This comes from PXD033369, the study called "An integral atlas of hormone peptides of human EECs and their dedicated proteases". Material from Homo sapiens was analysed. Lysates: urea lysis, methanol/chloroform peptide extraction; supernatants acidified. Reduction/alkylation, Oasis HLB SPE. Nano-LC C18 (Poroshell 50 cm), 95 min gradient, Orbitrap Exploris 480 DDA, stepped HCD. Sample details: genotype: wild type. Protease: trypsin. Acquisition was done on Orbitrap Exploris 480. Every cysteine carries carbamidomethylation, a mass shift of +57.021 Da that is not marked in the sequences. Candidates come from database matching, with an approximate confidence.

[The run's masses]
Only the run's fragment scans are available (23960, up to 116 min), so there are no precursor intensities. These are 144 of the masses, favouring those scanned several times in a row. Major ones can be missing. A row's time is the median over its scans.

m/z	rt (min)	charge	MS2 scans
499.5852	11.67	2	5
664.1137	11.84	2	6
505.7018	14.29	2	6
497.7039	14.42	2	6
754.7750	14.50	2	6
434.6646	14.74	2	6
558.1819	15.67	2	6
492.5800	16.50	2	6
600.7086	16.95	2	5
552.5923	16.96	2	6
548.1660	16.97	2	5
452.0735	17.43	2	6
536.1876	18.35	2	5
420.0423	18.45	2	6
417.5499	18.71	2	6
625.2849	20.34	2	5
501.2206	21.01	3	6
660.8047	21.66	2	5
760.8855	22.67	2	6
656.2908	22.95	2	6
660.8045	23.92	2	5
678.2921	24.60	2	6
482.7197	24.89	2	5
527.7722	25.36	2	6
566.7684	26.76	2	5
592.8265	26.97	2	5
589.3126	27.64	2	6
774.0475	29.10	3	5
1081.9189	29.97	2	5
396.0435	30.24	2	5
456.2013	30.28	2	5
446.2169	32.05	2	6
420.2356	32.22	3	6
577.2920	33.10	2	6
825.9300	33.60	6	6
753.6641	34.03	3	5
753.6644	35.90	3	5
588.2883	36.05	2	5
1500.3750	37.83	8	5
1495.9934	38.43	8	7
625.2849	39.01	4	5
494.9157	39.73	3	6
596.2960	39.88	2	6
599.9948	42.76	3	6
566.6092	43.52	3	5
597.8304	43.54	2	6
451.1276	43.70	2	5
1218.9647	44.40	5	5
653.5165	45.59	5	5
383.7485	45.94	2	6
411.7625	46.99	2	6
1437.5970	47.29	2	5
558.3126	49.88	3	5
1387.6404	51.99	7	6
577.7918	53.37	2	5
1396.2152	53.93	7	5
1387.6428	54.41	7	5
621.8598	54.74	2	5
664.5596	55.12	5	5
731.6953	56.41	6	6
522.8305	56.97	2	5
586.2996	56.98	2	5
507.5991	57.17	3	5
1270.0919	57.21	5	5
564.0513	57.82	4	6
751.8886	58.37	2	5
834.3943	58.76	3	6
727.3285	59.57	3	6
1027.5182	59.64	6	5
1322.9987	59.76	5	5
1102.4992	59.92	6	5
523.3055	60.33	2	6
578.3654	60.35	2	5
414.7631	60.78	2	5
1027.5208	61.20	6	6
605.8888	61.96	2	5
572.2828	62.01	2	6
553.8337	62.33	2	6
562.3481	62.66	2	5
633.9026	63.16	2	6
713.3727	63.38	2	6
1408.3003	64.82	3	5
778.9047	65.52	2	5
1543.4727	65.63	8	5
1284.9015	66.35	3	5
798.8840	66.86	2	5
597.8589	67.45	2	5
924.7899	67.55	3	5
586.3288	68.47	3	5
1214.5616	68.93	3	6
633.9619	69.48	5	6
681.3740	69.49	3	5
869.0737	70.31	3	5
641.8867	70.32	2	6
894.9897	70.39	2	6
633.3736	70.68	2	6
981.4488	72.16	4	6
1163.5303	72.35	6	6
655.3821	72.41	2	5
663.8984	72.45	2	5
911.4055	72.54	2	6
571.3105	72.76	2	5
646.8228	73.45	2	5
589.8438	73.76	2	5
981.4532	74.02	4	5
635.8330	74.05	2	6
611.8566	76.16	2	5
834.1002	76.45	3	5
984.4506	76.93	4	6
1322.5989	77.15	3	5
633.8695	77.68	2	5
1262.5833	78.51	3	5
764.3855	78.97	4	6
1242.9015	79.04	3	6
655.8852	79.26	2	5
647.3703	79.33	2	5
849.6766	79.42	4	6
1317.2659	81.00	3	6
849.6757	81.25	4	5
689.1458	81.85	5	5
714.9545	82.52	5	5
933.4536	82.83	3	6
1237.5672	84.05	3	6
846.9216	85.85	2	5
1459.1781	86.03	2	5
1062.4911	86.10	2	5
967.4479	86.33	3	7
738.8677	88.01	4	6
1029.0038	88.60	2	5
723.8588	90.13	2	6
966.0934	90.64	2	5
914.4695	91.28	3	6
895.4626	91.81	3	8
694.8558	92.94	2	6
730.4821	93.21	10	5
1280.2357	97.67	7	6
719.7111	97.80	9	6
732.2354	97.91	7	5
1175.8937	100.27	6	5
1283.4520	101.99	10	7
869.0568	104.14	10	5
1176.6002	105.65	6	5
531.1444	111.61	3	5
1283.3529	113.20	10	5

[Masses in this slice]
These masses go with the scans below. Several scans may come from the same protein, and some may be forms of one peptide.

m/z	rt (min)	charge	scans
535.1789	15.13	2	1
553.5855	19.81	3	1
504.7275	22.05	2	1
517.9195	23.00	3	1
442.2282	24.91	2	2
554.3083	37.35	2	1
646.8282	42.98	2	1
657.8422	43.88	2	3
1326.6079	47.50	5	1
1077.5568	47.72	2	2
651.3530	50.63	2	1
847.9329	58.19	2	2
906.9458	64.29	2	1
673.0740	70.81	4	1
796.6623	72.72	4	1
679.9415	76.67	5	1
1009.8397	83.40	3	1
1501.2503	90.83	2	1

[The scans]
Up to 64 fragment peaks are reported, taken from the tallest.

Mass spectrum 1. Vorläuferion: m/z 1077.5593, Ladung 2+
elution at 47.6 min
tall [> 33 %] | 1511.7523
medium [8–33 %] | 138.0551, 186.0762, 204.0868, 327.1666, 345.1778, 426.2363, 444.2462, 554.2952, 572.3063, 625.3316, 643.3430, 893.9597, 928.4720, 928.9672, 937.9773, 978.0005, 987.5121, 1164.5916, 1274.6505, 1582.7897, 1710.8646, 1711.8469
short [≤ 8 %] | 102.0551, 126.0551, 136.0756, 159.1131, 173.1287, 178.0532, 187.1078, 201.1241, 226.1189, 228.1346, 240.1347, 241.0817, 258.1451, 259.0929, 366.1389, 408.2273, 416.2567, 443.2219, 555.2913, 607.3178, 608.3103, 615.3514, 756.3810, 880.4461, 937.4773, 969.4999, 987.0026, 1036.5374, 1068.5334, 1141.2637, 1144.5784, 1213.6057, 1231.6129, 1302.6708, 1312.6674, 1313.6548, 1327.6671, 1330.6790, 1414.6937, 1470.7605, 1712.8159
Possible peptides: {"SLGSVQAPSYGARPVSSAASVY": 0.90}
Peak identities: 1511.75 y15, 643.34 b7, 1582.79 y16, 625.33 b7-H2O, 426.24 b5-H2O, 928.97 b20-NH3++, 1710.86 y17, 978.00 b21-H2O++, 327.17 b4-H2O, 572.31 b6, 987.51 b21++ isotope, 937.98 b20++ isotope, 554.30 y11++, 345.18 b4, 928.47 b20-H2O++, 444.25 b5, 893.96 b19++, 1274.65 b13, 937.48 b20++, 136.08 immonium Y, 987.00 b21++, 201.12 b2, 173.13 a2, 1470.76 b15, 187.11 int. SV, 1068.53 precursor-H2O++, 258.15 b3, 1036.54 y10, 880.45 y9, 240.13 b3-H2O, 1327.67 y13, 1414.69 y14, 615.35 a7, 228.13 int. VQ, 159.11 int. SV-CO, 756.38 y15++

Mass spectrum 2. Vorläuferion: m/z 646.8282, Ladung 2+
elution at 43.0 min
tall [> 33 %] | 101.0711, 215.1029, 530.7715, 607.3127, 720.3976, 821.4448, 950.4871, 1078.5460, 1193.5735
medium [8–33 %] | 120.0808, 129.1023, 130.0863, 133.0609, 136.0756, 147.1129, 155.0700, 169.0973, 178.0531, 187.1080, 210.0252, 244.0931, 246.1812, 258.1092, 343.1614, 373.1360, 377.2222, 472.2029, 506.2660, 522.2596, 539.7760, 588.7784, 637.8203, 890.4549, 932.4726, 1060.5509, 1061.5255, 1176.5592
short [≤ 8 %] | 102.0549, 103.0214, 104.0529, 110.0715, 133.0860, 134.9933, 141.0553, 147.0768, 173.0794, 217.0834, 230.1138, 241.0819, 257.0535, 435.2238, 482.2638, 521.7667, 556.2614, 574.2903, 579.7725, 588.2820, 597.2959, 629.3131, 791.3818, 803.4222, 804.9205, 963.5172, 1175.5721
Possible peptides: {"VDQETLTEMVK": 0.99}
Peak identities: 821.44 y7, 950.49 y8, 530.77 y9-H2O++, 607.31 y5, 1193.57 y10, 720.40 y6, 101.07 immonium Q, 1078.55 y9, 215.10 b2, 147.11 y1, 343.16 b3, 1061.53 y9-NH3, 187.11 a2, 244.09 int. DQ, 506.27 y4, 129.10 y1-H2O, 539.78 y9++, 258.11 int. QE, 932.47 y8-H2O, 637.82 precursor-H2O++, 377.22 y3, 246.18 y2, 472.20 b4, 373.14 int. DQE, 130.09 y1-NH3, 588.78 y10-NH3++, 230.11 int. QE-CO, 102.05 immonium E, 104.05 immonium M, 588.28 y10-H2O++, 597.30 y10++, 1175.57 y10-H2O

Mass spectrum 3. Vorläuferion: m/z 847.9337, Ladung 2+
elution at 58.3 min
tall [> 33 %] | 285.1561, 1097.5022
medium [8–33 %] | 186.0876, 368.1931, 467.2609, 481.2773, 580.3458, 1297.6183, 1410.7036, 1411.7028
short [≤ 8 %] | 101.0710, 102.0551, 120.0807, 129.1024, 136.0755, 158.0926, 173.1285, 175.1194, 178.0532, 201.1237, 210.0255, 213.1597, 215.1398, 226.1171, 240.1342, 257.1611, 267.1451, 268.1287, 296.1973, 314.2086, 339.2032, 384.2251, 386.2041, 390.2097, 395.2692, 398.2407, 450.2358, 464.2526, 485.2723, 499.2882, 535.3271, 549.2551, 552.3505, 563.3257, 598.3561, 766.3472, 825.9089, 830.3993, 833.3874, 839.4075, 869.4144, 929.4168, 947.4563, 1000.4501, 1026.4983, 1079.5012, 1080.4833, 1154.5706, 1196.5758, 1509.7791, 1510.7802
Possible peptides: {"NAVITVPAYFNDSQR": 0.99}
Peak identities: 1097.50 y9, 285.16 b3, 1297.62 y11, 580.35 b6-H2O, 481.28 b5-H2O, 1411.70 y12 isotope, 1410.70 y12, 186.09 b2, 1196.58 y10, 398.24 b4, 499.29 b5, 158.09 a2, 257.16 a3, 390.21 y3, 136.08 immonium Y, 549.26 y9++, 296.20 int. VIT-H2O, 598.36 b6, 1080.48 y9-NH3, 929.42 y7, 766.35 y6, 314.21 int. VIT, 268.13 b3-NH3, 1000.45 y8, 173.13 int. TV-CO, 120.08 immonium F, 201.12 int. TV, 213.16 int. VI, 1510.78 y13 isotope, 215.14 int. IT, 267.15 b3-H2O, 175.12 y1, 101.07 immonium Q, 1079.50 y9-H2O, 1509.78 y13

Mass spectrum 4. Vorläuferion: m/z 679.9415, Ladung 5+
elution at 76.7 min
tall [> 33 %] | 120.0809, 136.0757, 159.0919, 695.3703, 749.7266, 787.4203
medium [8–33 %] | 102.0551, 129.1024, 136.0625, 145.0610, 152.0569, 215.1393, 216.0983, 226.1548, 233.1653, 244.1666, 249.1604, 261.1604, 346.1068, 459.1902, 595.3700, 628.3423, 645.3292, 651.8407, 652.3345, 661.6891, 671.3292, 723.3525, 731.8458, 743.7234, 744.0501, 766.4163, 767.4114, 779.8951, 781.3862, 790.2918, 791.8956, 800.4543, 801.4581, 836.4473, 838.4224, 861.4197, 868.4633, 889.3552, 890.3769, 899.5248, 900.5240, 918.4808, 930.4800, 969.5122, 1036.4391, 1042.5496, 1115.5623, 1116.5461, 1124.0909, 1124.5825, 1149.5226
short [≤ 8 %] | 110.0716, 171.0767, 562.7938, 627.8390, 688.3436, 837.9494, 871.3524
Possible peptides: {"SGAWDESGVFIYTTSNHIKYAVTTGDHGIIR": 0.90}
Peak identities: 749.73 y20+++, 120.08 immonium F, 136.08 immonium Y, 695.37 y19+++, 787.42 y21+++, 159.09 immonium W, 836.45 y22+++, 233.17 int. FI-CO, 889.36 b9, 661.69 y18+++, 145.06 b2, 767.41 y7, 1036.44 b10, 969.51 y9, 868.46 y8, 216.10 b3, 595.37 y5, 102.06 immonium E, 261.16 int. FI, 790.29 b8, 1115.56 y20-NH3++, 1124.09 y20++, 1042.55 y19++, 651.84 y12++, 1149.52 b11, 871.35 b9-H2O, 110.07 immonium H

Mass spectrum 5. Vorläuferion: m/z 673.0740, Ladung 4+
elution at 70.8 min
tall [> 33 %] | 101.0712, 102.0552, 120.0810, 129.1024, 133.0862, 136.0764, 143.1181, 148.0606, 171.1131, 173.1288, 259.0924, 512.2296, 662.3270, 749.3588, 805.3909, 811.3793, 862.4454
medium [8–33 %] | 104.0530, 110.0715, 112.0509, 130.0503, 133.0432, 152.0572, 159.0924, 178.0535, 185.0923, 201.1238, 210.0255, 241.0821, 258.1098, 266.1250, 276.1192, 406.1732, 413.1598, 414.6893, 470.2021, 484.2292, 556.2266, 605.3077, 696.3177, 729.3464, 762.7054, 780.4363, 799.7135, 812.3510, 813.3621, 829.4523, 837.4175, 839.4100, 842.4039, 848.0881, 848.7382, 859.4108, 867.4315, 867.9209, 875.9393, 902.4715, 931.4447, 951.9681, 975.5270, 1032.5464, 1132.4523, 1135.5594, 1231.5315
Possible peptides: {"AGHM[Oxidation]VPSDQGDMALKMMRLVTQQE": 0.90}
Peak identities: 512.23 b5, 101.07 a2, 148.06 y1, 102.06 immonium E, 805.39 b22+++, 259.09 y2-NH3, 258.11 y2-H2O, 110.07 immonium H, 413.16 b4, 867.43 y15-NH3++, 875.94 y15++, 130.05 y1-H2O, 266.13 b3, 406.17 b8++, 556.23 b11++, 762.71 b21+++, 104.05 immonium M, 696.32 b7, 931.44 y16-NH3++, 470.20 b9++, 1135.56 y9, 276.12 y2

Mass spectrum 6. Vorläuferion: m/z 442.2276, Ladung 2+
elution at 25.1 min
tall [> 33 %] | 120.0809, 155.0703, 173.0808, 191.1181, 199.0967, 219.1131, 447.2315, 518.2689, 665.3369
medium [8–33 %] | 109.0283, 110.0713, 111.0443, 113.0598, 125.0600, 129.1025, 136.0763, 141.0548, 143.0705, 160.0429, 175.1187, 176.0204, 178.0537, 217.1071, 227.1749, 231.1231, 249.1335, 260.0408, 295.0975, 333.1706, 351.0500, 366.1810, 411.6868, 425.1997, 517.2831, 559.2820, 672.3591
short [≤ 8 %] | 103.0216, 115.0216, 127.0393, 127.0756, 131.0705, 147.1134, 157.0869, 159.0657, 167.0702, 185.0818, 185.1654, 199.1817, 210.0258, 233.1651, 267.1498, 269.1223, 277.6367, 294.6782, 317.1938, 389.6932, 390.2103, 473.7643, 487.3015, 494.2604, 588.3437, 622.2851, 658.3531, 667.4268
Possible peptides: {"AFFAGSQR": 0.99}
Peak identities: 120.08 immonium F, 665.34 y6, 191.12 a2, 518.27 y5, 447.23 y4, 219.11 b2, 175.12 y1, 366.18 b3, 333.17 y6++, 390.21 y3

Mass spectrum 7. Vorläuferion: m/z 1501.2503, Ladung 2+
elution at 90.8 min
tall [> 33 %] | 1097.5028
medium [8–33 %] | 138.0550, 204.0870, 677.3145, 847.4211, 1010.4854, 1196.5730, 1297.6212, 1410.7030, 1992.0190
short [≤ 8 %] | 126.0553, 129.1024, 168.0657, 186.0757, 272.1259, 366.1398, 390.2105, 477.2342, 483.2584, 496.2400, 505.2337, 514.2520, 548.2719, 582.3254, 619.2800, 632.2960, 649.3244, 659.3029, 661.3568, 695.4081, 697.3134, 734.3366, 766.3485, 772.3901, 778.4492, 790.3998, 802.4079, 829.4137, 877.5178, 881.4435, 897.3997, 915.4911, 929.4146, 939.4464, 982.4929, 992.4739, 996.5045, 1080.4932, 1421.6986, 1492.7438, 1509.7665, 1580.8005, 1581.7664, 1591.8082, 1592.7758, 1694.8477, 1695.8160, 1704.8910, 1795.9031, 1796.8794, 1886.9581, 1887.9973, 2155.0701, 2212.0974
Relative to scan 3, this peptide measures about 1306.63 Da heavier. Shared peaks include that scan's y3, y6, y7, y9, y10, y11, y12 and y13. Shifted by that mass: that scan's b2 to 1492.74 (b14 here), b3 to 1591.81 (b15 here), b4 to 1704.89 (b16 here).
Possible peptides: {"EIAEAYLGYPVTNAVITVPAYFNDSQR": 0.99}
Peak identities: 1097.50 y9, 1992.02 y18, 1297.62 y11, 1010.49 b9, 1410.70 y12, 847.42 b8, 1196.57 y10, 677.31 b6, 790.40 b7, 1509.77 y13, 766.35 y6, 1795.90 y16, 2212.10 y20, 582.33 int. PVTNAV, 390.21 y3, 1492.74 b14, 1580.80 y14, 1591.81 b15, 929.41 y7, 514.25 b5, 982.49 a9, 659.30 b6-H2O, 992.47 b9-H2O, 619.28 y5, 1694.85 y15, 829.41 b8-H2O, 496.24 b5-H2O, 505.23 y4, 1704.89 b16, 649.32 a6, 772.39 b7-H2O, 483.26 int. PVTNA, 2155.07 y19, 272.13 int. AEA, 996.50 y18++, 1421.70 b13, 477.23 int. EAYL

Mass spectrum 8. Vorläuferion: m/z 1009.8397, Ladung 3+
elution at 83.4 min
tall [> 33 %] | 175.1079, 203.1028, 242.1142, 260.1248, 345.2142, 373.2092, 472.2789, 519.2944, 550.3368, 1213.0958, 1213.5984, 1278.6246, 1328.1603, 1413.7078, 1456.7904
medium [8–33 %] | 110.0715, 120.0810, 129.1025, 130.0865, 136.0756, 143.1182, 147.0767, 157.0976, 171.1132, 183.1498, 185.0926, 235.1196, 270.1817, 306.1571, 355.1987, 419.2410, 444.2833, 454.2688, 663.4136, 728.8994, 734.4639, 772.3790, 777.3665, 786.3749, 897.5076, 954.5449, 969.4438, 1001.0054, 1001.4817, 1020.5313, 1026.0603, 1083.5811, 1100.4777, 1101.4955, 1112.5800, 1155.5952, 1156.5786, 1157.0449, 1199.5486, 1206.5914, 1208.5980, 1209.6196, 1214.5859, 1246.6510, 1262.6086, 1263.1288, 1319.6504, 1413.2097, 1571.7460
Possible peptides: {"TTGIVMDSGDGVTHTVPIYEGYALPHAIL": 0.99}
Peak identities: 550.34 y5, 345.21 a4, 1328.16 y25++, 1278.62 y24++, 242.11 b3-H2O, 1456.79 y13, 1213.60 y23++ isotope, 373.21 b4, 260.12 b3, 1413.71 y27++ isotope, 203.10 b2, 1213.10 y23++, 472.28 b5, 175.11 a2, 728.90 y13++, 129.10 int. GV-CO, 454.27 b5-H2O, 235.12 int. PH, 1413.21 y27++, 143.12 int. GI-CO, 1155.60 y22++, 954.54 y9, 1571.75 b16, 1246.65 y11, 419.24 int. ALPH, 1083.58 y10, 136.08 immonium Y, 110.07 immonium H, 444.28 a5, 786.37 b16++, 185.09 b2-H2O, 157.10 int. GV, 663.41 y6, 355.20 b4-H2O, 777.37 b16-H2O++, 270.18 int. GIV, 897.51 y8, 306.16 int. PHA, 734.46 y7, 1026.06 y19++, 171.11 int. GI

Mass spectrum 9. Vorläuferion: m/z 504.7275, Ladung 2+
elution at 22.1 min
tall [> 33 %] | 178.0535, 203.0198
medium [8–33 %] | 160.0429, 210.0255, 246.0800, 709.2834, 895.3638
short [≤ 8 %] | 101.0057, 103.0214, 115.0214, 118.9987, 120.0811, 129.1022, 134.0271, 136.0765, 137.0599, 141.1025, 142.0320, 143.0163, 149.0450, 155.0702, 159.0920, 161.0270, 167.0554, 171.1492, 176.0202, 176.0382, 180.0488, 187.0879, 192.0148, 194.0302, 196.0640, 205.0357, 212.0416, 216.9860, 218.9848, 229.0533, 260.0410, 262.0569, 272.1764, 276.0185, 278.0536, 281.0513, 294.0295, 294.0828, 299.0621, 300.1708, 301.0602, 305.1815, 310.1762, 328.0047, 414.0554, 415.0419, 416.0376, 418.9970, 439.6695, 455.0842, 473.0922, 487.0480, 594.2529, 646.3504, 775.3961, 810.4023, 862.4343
Possible peptides: {"LWDCETGK": 0.90}
Peak identities: 709.28 y6, 895.36 y7, 272.18 a2, 594.25 y5, 300.17 b2, 305.18 y3, 439.67 y7-NH3++, 129.10 y1-H2O, 159.09 immonium W

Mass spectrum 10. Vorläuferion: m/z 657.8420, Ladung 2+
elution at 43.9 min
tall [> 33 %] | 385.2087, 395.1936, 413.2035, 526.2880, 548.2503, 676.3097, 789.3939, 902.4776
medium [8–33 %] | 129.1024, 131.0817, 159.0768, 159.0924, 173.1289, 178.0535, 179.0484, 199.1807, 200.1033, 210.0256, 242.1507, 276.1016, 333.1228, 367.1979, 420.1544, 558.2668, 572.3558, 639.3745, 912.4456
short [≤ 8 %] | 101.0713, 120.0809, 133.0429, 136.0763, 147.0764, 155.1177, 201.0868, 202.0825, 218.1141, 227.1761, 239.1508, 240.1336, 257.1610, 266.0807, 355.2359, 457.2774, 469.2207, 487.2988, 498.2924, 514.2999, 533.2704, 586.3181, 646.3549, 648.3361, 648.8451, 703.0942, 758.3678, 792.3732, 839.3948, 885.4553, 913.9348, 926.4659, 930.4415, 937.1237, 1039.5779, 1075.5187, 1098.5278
Possible peptides: {"[Gln->pyro-Glu]-QTSILIQKSGPC": 0.99}
Peak identities: 413.20 b4, 789.39 y7, 676.31 y6, 902.48 y8, 526.29 b5, 385.21 a4, 548.25 y5, 276.10 y2, 179.05 y1, 420.15 y4, 639.37 b6, 242.15 int. IQ, 199.18 int. IL-CO, 333.12 y3, 1039.58 b10, 101.07 immonium Q, 227.18 int. IL, 257.16 int. QK, 885.46 y8-NH3, 355.24 int. LIQ, 133.04 immonium C(cam), 498.29 a5, 457.28 int. IQKS

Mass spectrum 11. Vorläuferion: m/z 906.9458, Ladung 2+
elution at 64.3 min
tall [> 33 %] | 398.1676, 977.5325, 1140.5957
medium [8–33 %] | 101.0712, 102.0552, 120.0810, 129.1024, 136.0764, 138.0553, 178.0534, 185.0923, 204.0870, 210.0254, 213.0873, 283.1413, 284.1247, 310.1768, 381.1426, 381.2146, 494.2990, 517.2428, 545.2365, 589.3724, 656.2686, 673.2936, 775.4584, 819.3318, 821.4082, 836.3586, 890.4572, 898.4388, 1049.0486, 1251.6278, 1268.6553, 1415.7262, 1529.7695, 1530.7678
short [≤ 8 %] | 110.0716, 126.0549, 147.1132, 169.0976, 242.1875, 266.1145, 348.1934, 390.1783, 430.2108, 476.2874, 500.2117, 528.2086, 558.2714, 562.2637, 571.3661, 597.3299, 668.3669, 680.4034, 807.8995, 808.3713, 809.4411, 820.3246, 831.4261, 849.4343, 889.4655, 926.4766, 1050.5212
Possible peptides: {"DPANFQYPAESVLAYK": 0.99}
Peak identities: 977.53 y9, 1140.60 y10, 398.17 b4, 545.24 b5, 836.36 b7, 129.10 y1-H2O, 1268.66 y11, 284.12 b3, 673.29 b6, 1415.73 y12, 213.09 b2, 898.44 precursor-NH3++, 819.33 b7-NH3, 185.09 a2, 656.27 b6-NH3, 120.08 immonium F, 310.18 y2, 102.06 immonium E, 381.21 y3, 1530.77 y13 isotope, 1251.63 y11-NH3, 101.07 immonium Q, 1529.77 y13, 494.30 y4, 517.24 a5, 136.08 immonium Y, 283.14 int. PAN, 381.14 b4-NH3, 680.40 y6, 266.11 b3-H2O, 147.11 y1, 476.29 y4-H2O, 528.21 b5-NH3, 390.18 int. NFQ, 430.21 int. PANF, 169.10 int. PA, 849.43 y15++, 348.19 int. LAY, 597.33 int. PAESVL, 558.27 int. PANFQ, 809.44 y7

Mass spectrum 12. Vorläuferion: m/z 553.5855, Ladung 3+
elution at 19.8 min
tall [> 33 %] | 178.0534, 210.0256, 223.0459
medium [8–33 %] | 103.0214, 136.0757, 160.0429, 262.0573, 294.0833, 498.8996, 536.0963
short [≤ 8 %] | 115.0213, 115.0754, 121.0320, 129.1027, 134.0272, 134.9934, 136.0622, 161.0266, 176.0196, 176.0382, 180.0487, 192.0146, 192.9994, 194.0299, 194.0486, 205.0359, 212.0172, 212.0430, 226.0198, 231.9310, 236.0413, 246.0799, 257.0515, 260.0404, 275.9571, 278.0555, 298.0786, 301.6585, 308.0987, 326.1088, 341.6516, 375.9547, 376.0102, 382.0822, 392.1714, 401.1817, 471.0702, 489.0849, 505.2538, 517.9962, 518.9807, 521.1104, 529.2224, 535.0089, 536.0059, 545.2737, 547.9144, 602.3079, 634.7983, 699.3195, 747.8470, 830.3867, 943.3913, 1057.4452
Possible peptides: {"PGEHGSTYGGNPLGCR": 0.65, "other": 0.35}
Peak identities: 136.08 immonium Y, 699.32 y6-NH3, 602.31 y5, 301.66 y5++, 392.17 y3, 1057.45 b11, 505.25 y4, 943.39 b10, 830.39 y8, 547.91 precursor-NH3+++, 529.22 b11++

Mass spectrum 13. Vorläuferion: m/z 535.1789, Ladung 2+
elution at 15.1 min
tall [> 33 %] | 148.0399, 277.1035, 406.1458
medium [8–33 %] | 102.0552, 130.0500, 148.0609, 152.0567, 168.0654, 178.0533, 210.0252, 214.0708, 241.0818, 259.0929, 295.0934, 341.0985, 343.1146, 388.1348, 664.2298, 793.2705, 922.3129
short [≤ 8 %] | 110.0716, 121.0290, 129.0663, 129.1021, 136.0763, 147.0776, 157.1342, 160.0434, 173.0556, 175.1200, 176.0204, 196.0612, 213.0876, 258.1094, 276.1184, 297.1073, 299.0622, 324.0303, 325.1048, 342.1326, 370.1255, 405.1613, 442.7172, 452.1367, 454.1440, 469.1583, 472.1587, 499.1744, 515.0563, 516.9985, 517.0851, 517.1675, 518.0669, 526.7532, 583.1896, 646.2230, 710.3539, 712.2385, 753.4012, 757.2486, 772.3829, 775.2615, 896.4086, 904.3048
Possible peptides: {"EEEEEEEM[Oxidation]": 0.99}
Peak identities: 259.09 b2, 102.06 a1, 295.09 y2, 388.13 b3, 241.08 b2-H2O, 646.22 b5, 370.13 b3-H2O, 775.26 b6, 904.30 b7, 757.25 b6-H2O, 499.17 b4-H2O

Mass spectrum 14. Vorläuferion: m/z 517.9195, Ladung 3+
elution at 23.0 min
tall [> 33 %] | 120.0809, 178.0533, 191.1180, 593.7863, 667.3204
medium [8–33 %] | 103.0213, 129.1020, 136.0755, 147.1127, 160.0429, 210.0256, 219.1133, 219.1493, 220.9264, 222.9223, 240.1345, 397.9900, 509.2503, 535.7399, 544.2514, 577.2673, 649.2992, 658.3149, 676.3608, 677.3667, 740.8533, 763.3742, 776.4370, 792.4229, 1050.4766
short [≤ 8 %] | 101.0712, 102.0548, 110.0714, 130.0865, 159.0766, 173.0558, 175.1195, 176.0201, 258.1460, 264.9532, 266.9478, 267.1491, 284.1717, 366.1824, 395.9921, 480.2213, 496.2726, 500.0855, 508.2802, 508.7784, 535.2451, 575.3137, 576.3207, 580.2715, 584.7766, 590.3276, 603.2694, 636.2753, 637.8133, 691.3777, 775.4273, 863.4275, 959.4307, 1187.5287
Possible peptides: {"AFFVQTCREEHK": 0.99}
Peak identities: 667.32 y10++, 120.08 immonium F, 191.12 a2, 593.79 y9++, 219.11 b2, 544.25 y8++, 658.31 y10-H2O++, 129.10 y1-H2O, 535.74 y8-NH3++, 147.11 y1, 740.85 y11++, 110.07 immonium H, 284.17 y2, 535.25 y8-H2O++, 102.05 immonium E, 584.78 y9-H2O++, 959.43 y7, 130.09 y1-NH3, 480.22 y7++, 366.18 b3, 101.07 immonium Q

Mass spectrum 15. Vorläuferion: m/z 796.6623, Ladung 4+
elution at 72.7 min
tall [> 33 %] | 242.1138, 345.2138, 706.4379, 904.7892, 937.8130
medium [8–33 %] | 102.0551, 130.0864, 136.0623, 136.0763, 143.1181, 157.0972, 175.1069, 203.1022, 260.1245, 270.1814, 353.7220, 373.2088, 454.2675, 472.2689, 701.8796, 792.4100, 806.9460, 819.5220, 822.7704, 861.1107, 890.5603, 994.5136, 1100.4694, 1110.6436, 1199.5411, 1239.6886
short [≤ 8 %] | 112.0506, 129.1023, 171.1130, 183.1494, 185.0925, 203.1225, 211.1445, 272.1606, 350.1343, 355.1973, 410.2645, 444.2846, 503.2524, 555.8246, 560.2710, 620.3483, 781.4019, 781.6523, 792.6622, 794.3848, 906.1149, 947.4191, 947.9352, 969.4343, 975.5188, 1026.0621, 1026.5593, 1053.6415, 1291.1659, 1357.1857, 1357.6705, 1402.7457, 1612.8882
Against scan 8, the neutral mass is about 156.12 Da heavier. Shared peaks include scan 8's b2, b3 and b4. Shifted by that mass: scan 8's y6 to 819.52 (y7 here), y9 to 1110.64 (y10 here), y10 to 1239.69 (y11 here), y11 to 1402.75 (y12 here), y13 to 1612.89 (y14 here).
Possible peptides: {"TTGIVMDSGDGVTHTVPIYEGYALPHAILR": 0.99}
Peak identities: 706.44 y6, 937.81 y26+++, 904.79 y25+++, 345.21 a4, 242.11 b3-H2O, 260.12 b3, 203.10 b2, 136.08 immonium Y, 373.21 b4, 175.11 a2, 353.72 y6++, 806.95 y14++, 890.56 y8, 861.11 y24+++, 819.52 y7, 1110.64 y10, 143.12 int. GI-CO, 994.51 y28+++, 1239.69 y11, 822.77 y23+++, 792.41 precursor-NH3++++, 157.10 int. GV, 270.18 int. GIV, 701.88 y12++, 454.27 b5-H2O, 102.06 immonium E, 792.66 precursor-NH3++++ isotope, 185.09 b2-H2O, 1291.17 y24++, 1026.56 y18++ isotope, 1402.75 y12, 171.11 int. GI, 1612.89 y14, 555.82 y10++, 183.15 int. PI-CO, 503.25 int. PIYE, 410.26 y7++, 355.20 b4-H2O, 211.14 int. PI, 129.10 int. GV-CO, 350.13 int. YEG, 620.35 y11++, 272.16 int. TGI, 560.27 int. PIYEG, 1026.06 y18++

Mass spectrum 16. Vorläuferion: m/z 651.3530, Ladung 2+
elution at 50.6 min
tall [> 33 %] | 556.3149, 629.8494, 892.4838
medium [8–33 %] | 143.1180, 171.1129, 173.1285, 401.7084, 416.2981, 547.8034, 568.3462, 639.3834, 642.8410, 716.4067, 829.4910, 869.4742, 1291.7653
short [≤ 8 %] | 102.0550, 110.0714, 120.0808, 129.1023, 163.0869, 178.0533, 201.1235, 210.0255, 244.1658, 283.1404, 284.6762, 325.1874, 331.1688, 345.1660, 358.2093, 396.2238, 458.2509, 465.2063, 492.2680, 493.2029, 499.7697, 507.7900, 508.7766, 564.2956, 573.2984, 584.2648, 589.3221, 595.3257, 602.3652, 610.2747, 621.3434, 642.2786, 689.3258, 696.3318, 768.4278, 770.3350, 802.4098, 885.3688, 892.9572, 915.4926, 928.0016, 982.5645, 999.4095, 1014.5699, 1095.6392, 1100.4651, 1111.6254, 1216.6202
Possible peptides: {"SQQEINADIKR": 0.65, "other": 0.35}
Peak identities: 716.41 y6, 642.84 precursor-NH3++, 829.49 y7, 416.30 y3, 564.30 b10++, 602.37 y5, 102.06 immonium E
Probably mixed in: VAPEEHPVLLTEAPLNPK, charge 3, m/z 652.03; its peaks: 171.11 b2, 244.17 y2, 358.21 y3, 568.35 y5, 639.38 y6, 768.43 y7, 869.47 y8, 982.56 y9, 1095.64 y10, 1291.77 y12

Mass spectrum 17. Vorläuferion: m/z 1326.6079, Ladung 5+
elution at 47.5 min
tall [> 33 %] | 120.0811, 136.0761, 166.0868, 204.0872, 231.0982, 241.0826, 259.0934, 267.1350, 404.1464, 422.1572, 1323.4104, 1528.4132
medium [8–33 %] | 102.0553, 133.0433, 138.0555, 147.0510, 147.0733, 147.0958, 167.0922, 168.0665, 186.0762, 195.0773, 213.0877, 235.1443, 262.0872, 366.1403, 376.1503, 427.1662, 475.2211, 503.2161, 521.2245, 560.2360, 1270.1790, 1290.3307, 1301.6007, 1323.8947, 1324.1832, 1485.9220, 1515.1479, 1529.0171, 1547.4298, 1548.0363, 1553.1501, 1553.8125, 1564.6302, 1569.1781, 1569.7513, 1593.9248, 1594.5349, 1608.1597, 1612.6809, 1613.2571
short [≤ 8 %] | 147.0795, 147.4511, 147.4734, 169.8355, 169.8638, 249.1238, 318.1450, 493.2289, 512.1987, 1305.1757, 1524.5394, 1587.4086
Possible peptides: unassigned

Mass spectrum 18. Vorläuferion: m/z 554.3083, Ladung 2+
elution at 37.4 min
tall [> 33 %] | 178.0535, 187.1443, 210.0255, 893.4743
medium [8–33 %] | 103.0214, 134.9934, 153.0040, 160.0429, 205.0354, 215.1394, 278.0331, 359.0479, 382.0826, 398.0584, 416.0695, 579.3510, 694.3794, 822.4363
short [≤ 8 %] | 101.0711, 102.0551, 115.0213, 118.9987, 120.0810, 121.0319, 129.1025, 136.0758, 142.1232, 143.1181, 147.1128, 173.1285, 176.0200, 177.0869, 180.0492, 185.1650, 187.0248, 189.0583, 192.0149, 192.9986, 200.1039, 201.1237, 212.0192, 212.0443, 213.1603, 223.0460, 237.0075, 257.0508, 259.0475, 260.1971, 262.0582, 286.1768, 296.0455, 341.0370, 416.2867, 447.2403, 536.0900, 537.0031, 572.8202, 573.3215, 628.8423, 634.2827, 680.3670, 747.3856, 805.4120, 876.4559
Possible peptides: {"TIAQDYGVLK": 0.99}
Peak identities: 187.14 a2, 893.47 y8, 215.14 b2, 694.38 y6, 822.44 y7, 579.35 y5, 101.07 immonium Q, 805.41 y7-NH3, 129.10 y1-H2O, 416.29 y4, 185.17 int. VL-CO, 147.11 y1, 260.20 y2, 286.18 b3, 213.16 int. VL, 200.10 int. AQ, 447.24 y8++, 136.08 immonium Y

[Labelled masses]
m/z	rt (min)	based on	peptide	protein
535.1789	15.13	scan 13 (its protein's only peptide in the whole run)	EEEEEEEM[Oxidation]	RTL5 (or a close relative) (rests on one peptide)
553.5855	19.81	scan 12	PGEHGSTYGGNPLGCR (uncertain)	OAT, if the peptide is right
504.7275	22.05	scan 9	LWDCETGK	EIF3I
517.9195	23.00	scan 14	AFFVQTCREEHK	HMGB1 (or a close relative)
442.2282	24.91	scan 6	AFFAGSQR	GANAB
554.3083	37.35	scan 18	TIAQDYGVLK	PRDX1
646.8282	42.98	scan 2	VDQETLTEMVK	LANCL2
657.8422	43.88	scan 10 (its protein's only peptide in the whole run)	[Gln->pyro-Glu]-QTSILIQKSGPC	SPINK1 (rests on one peptide)
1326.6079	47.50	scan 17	not assigned	-
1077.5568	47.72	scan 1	SLGSVQAPSYGARPVSSAASVY	KRT18 (or a close relative)
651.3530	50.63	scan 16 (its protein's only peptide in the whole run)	SQQEINADIKR (uncertain)	CT45A2, if the peptide is right (rests on one peptide)
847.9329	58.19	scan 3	NAVITVPAYFNDSQR	HSPA1A (or a close relative)
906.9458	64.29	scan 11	DPANFQYPAESVLAYK	NQO1
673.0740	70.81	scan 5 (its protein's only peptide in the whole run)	AGHM[Oxidation]VPSDQGDMALKMMRLVTQQE	SCPEP1 (rests on one peptide)
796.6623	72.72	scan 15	TTGIVMDSGDGVTHTVPIYEGYALPHAILR	ACTG1 (or a close relative)
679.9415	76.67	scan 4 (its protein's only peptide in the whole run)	SGAWDESGVFIYTTSNHIKYAVTTGDHGIIR	COPA (rests on one peptide)
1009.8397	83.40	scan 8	TTGIVMDSGDGVTHTVPIYEGYALPHAIL	ACTG1 (or a close relative)
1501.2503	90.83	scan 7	EIAEAYLGYPVTNAVITVPAYFNDSQR	HSPA1A

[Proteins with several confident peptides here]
- Scans 3 and 7: 2 peptides of Heat shock 70 kDa protein 1A (HSPA1A, P0DMV8). These scans cover residues 129-155 of its 641 residues. 1 of the peptides could also come from a close relative.
- Scans 8 and 15: 2 peptides of Actin, cytoplasmic 2 (ACTG1, P63261). These scans cover residues 148-177 of its 375 residues. Each could also come from a close relative.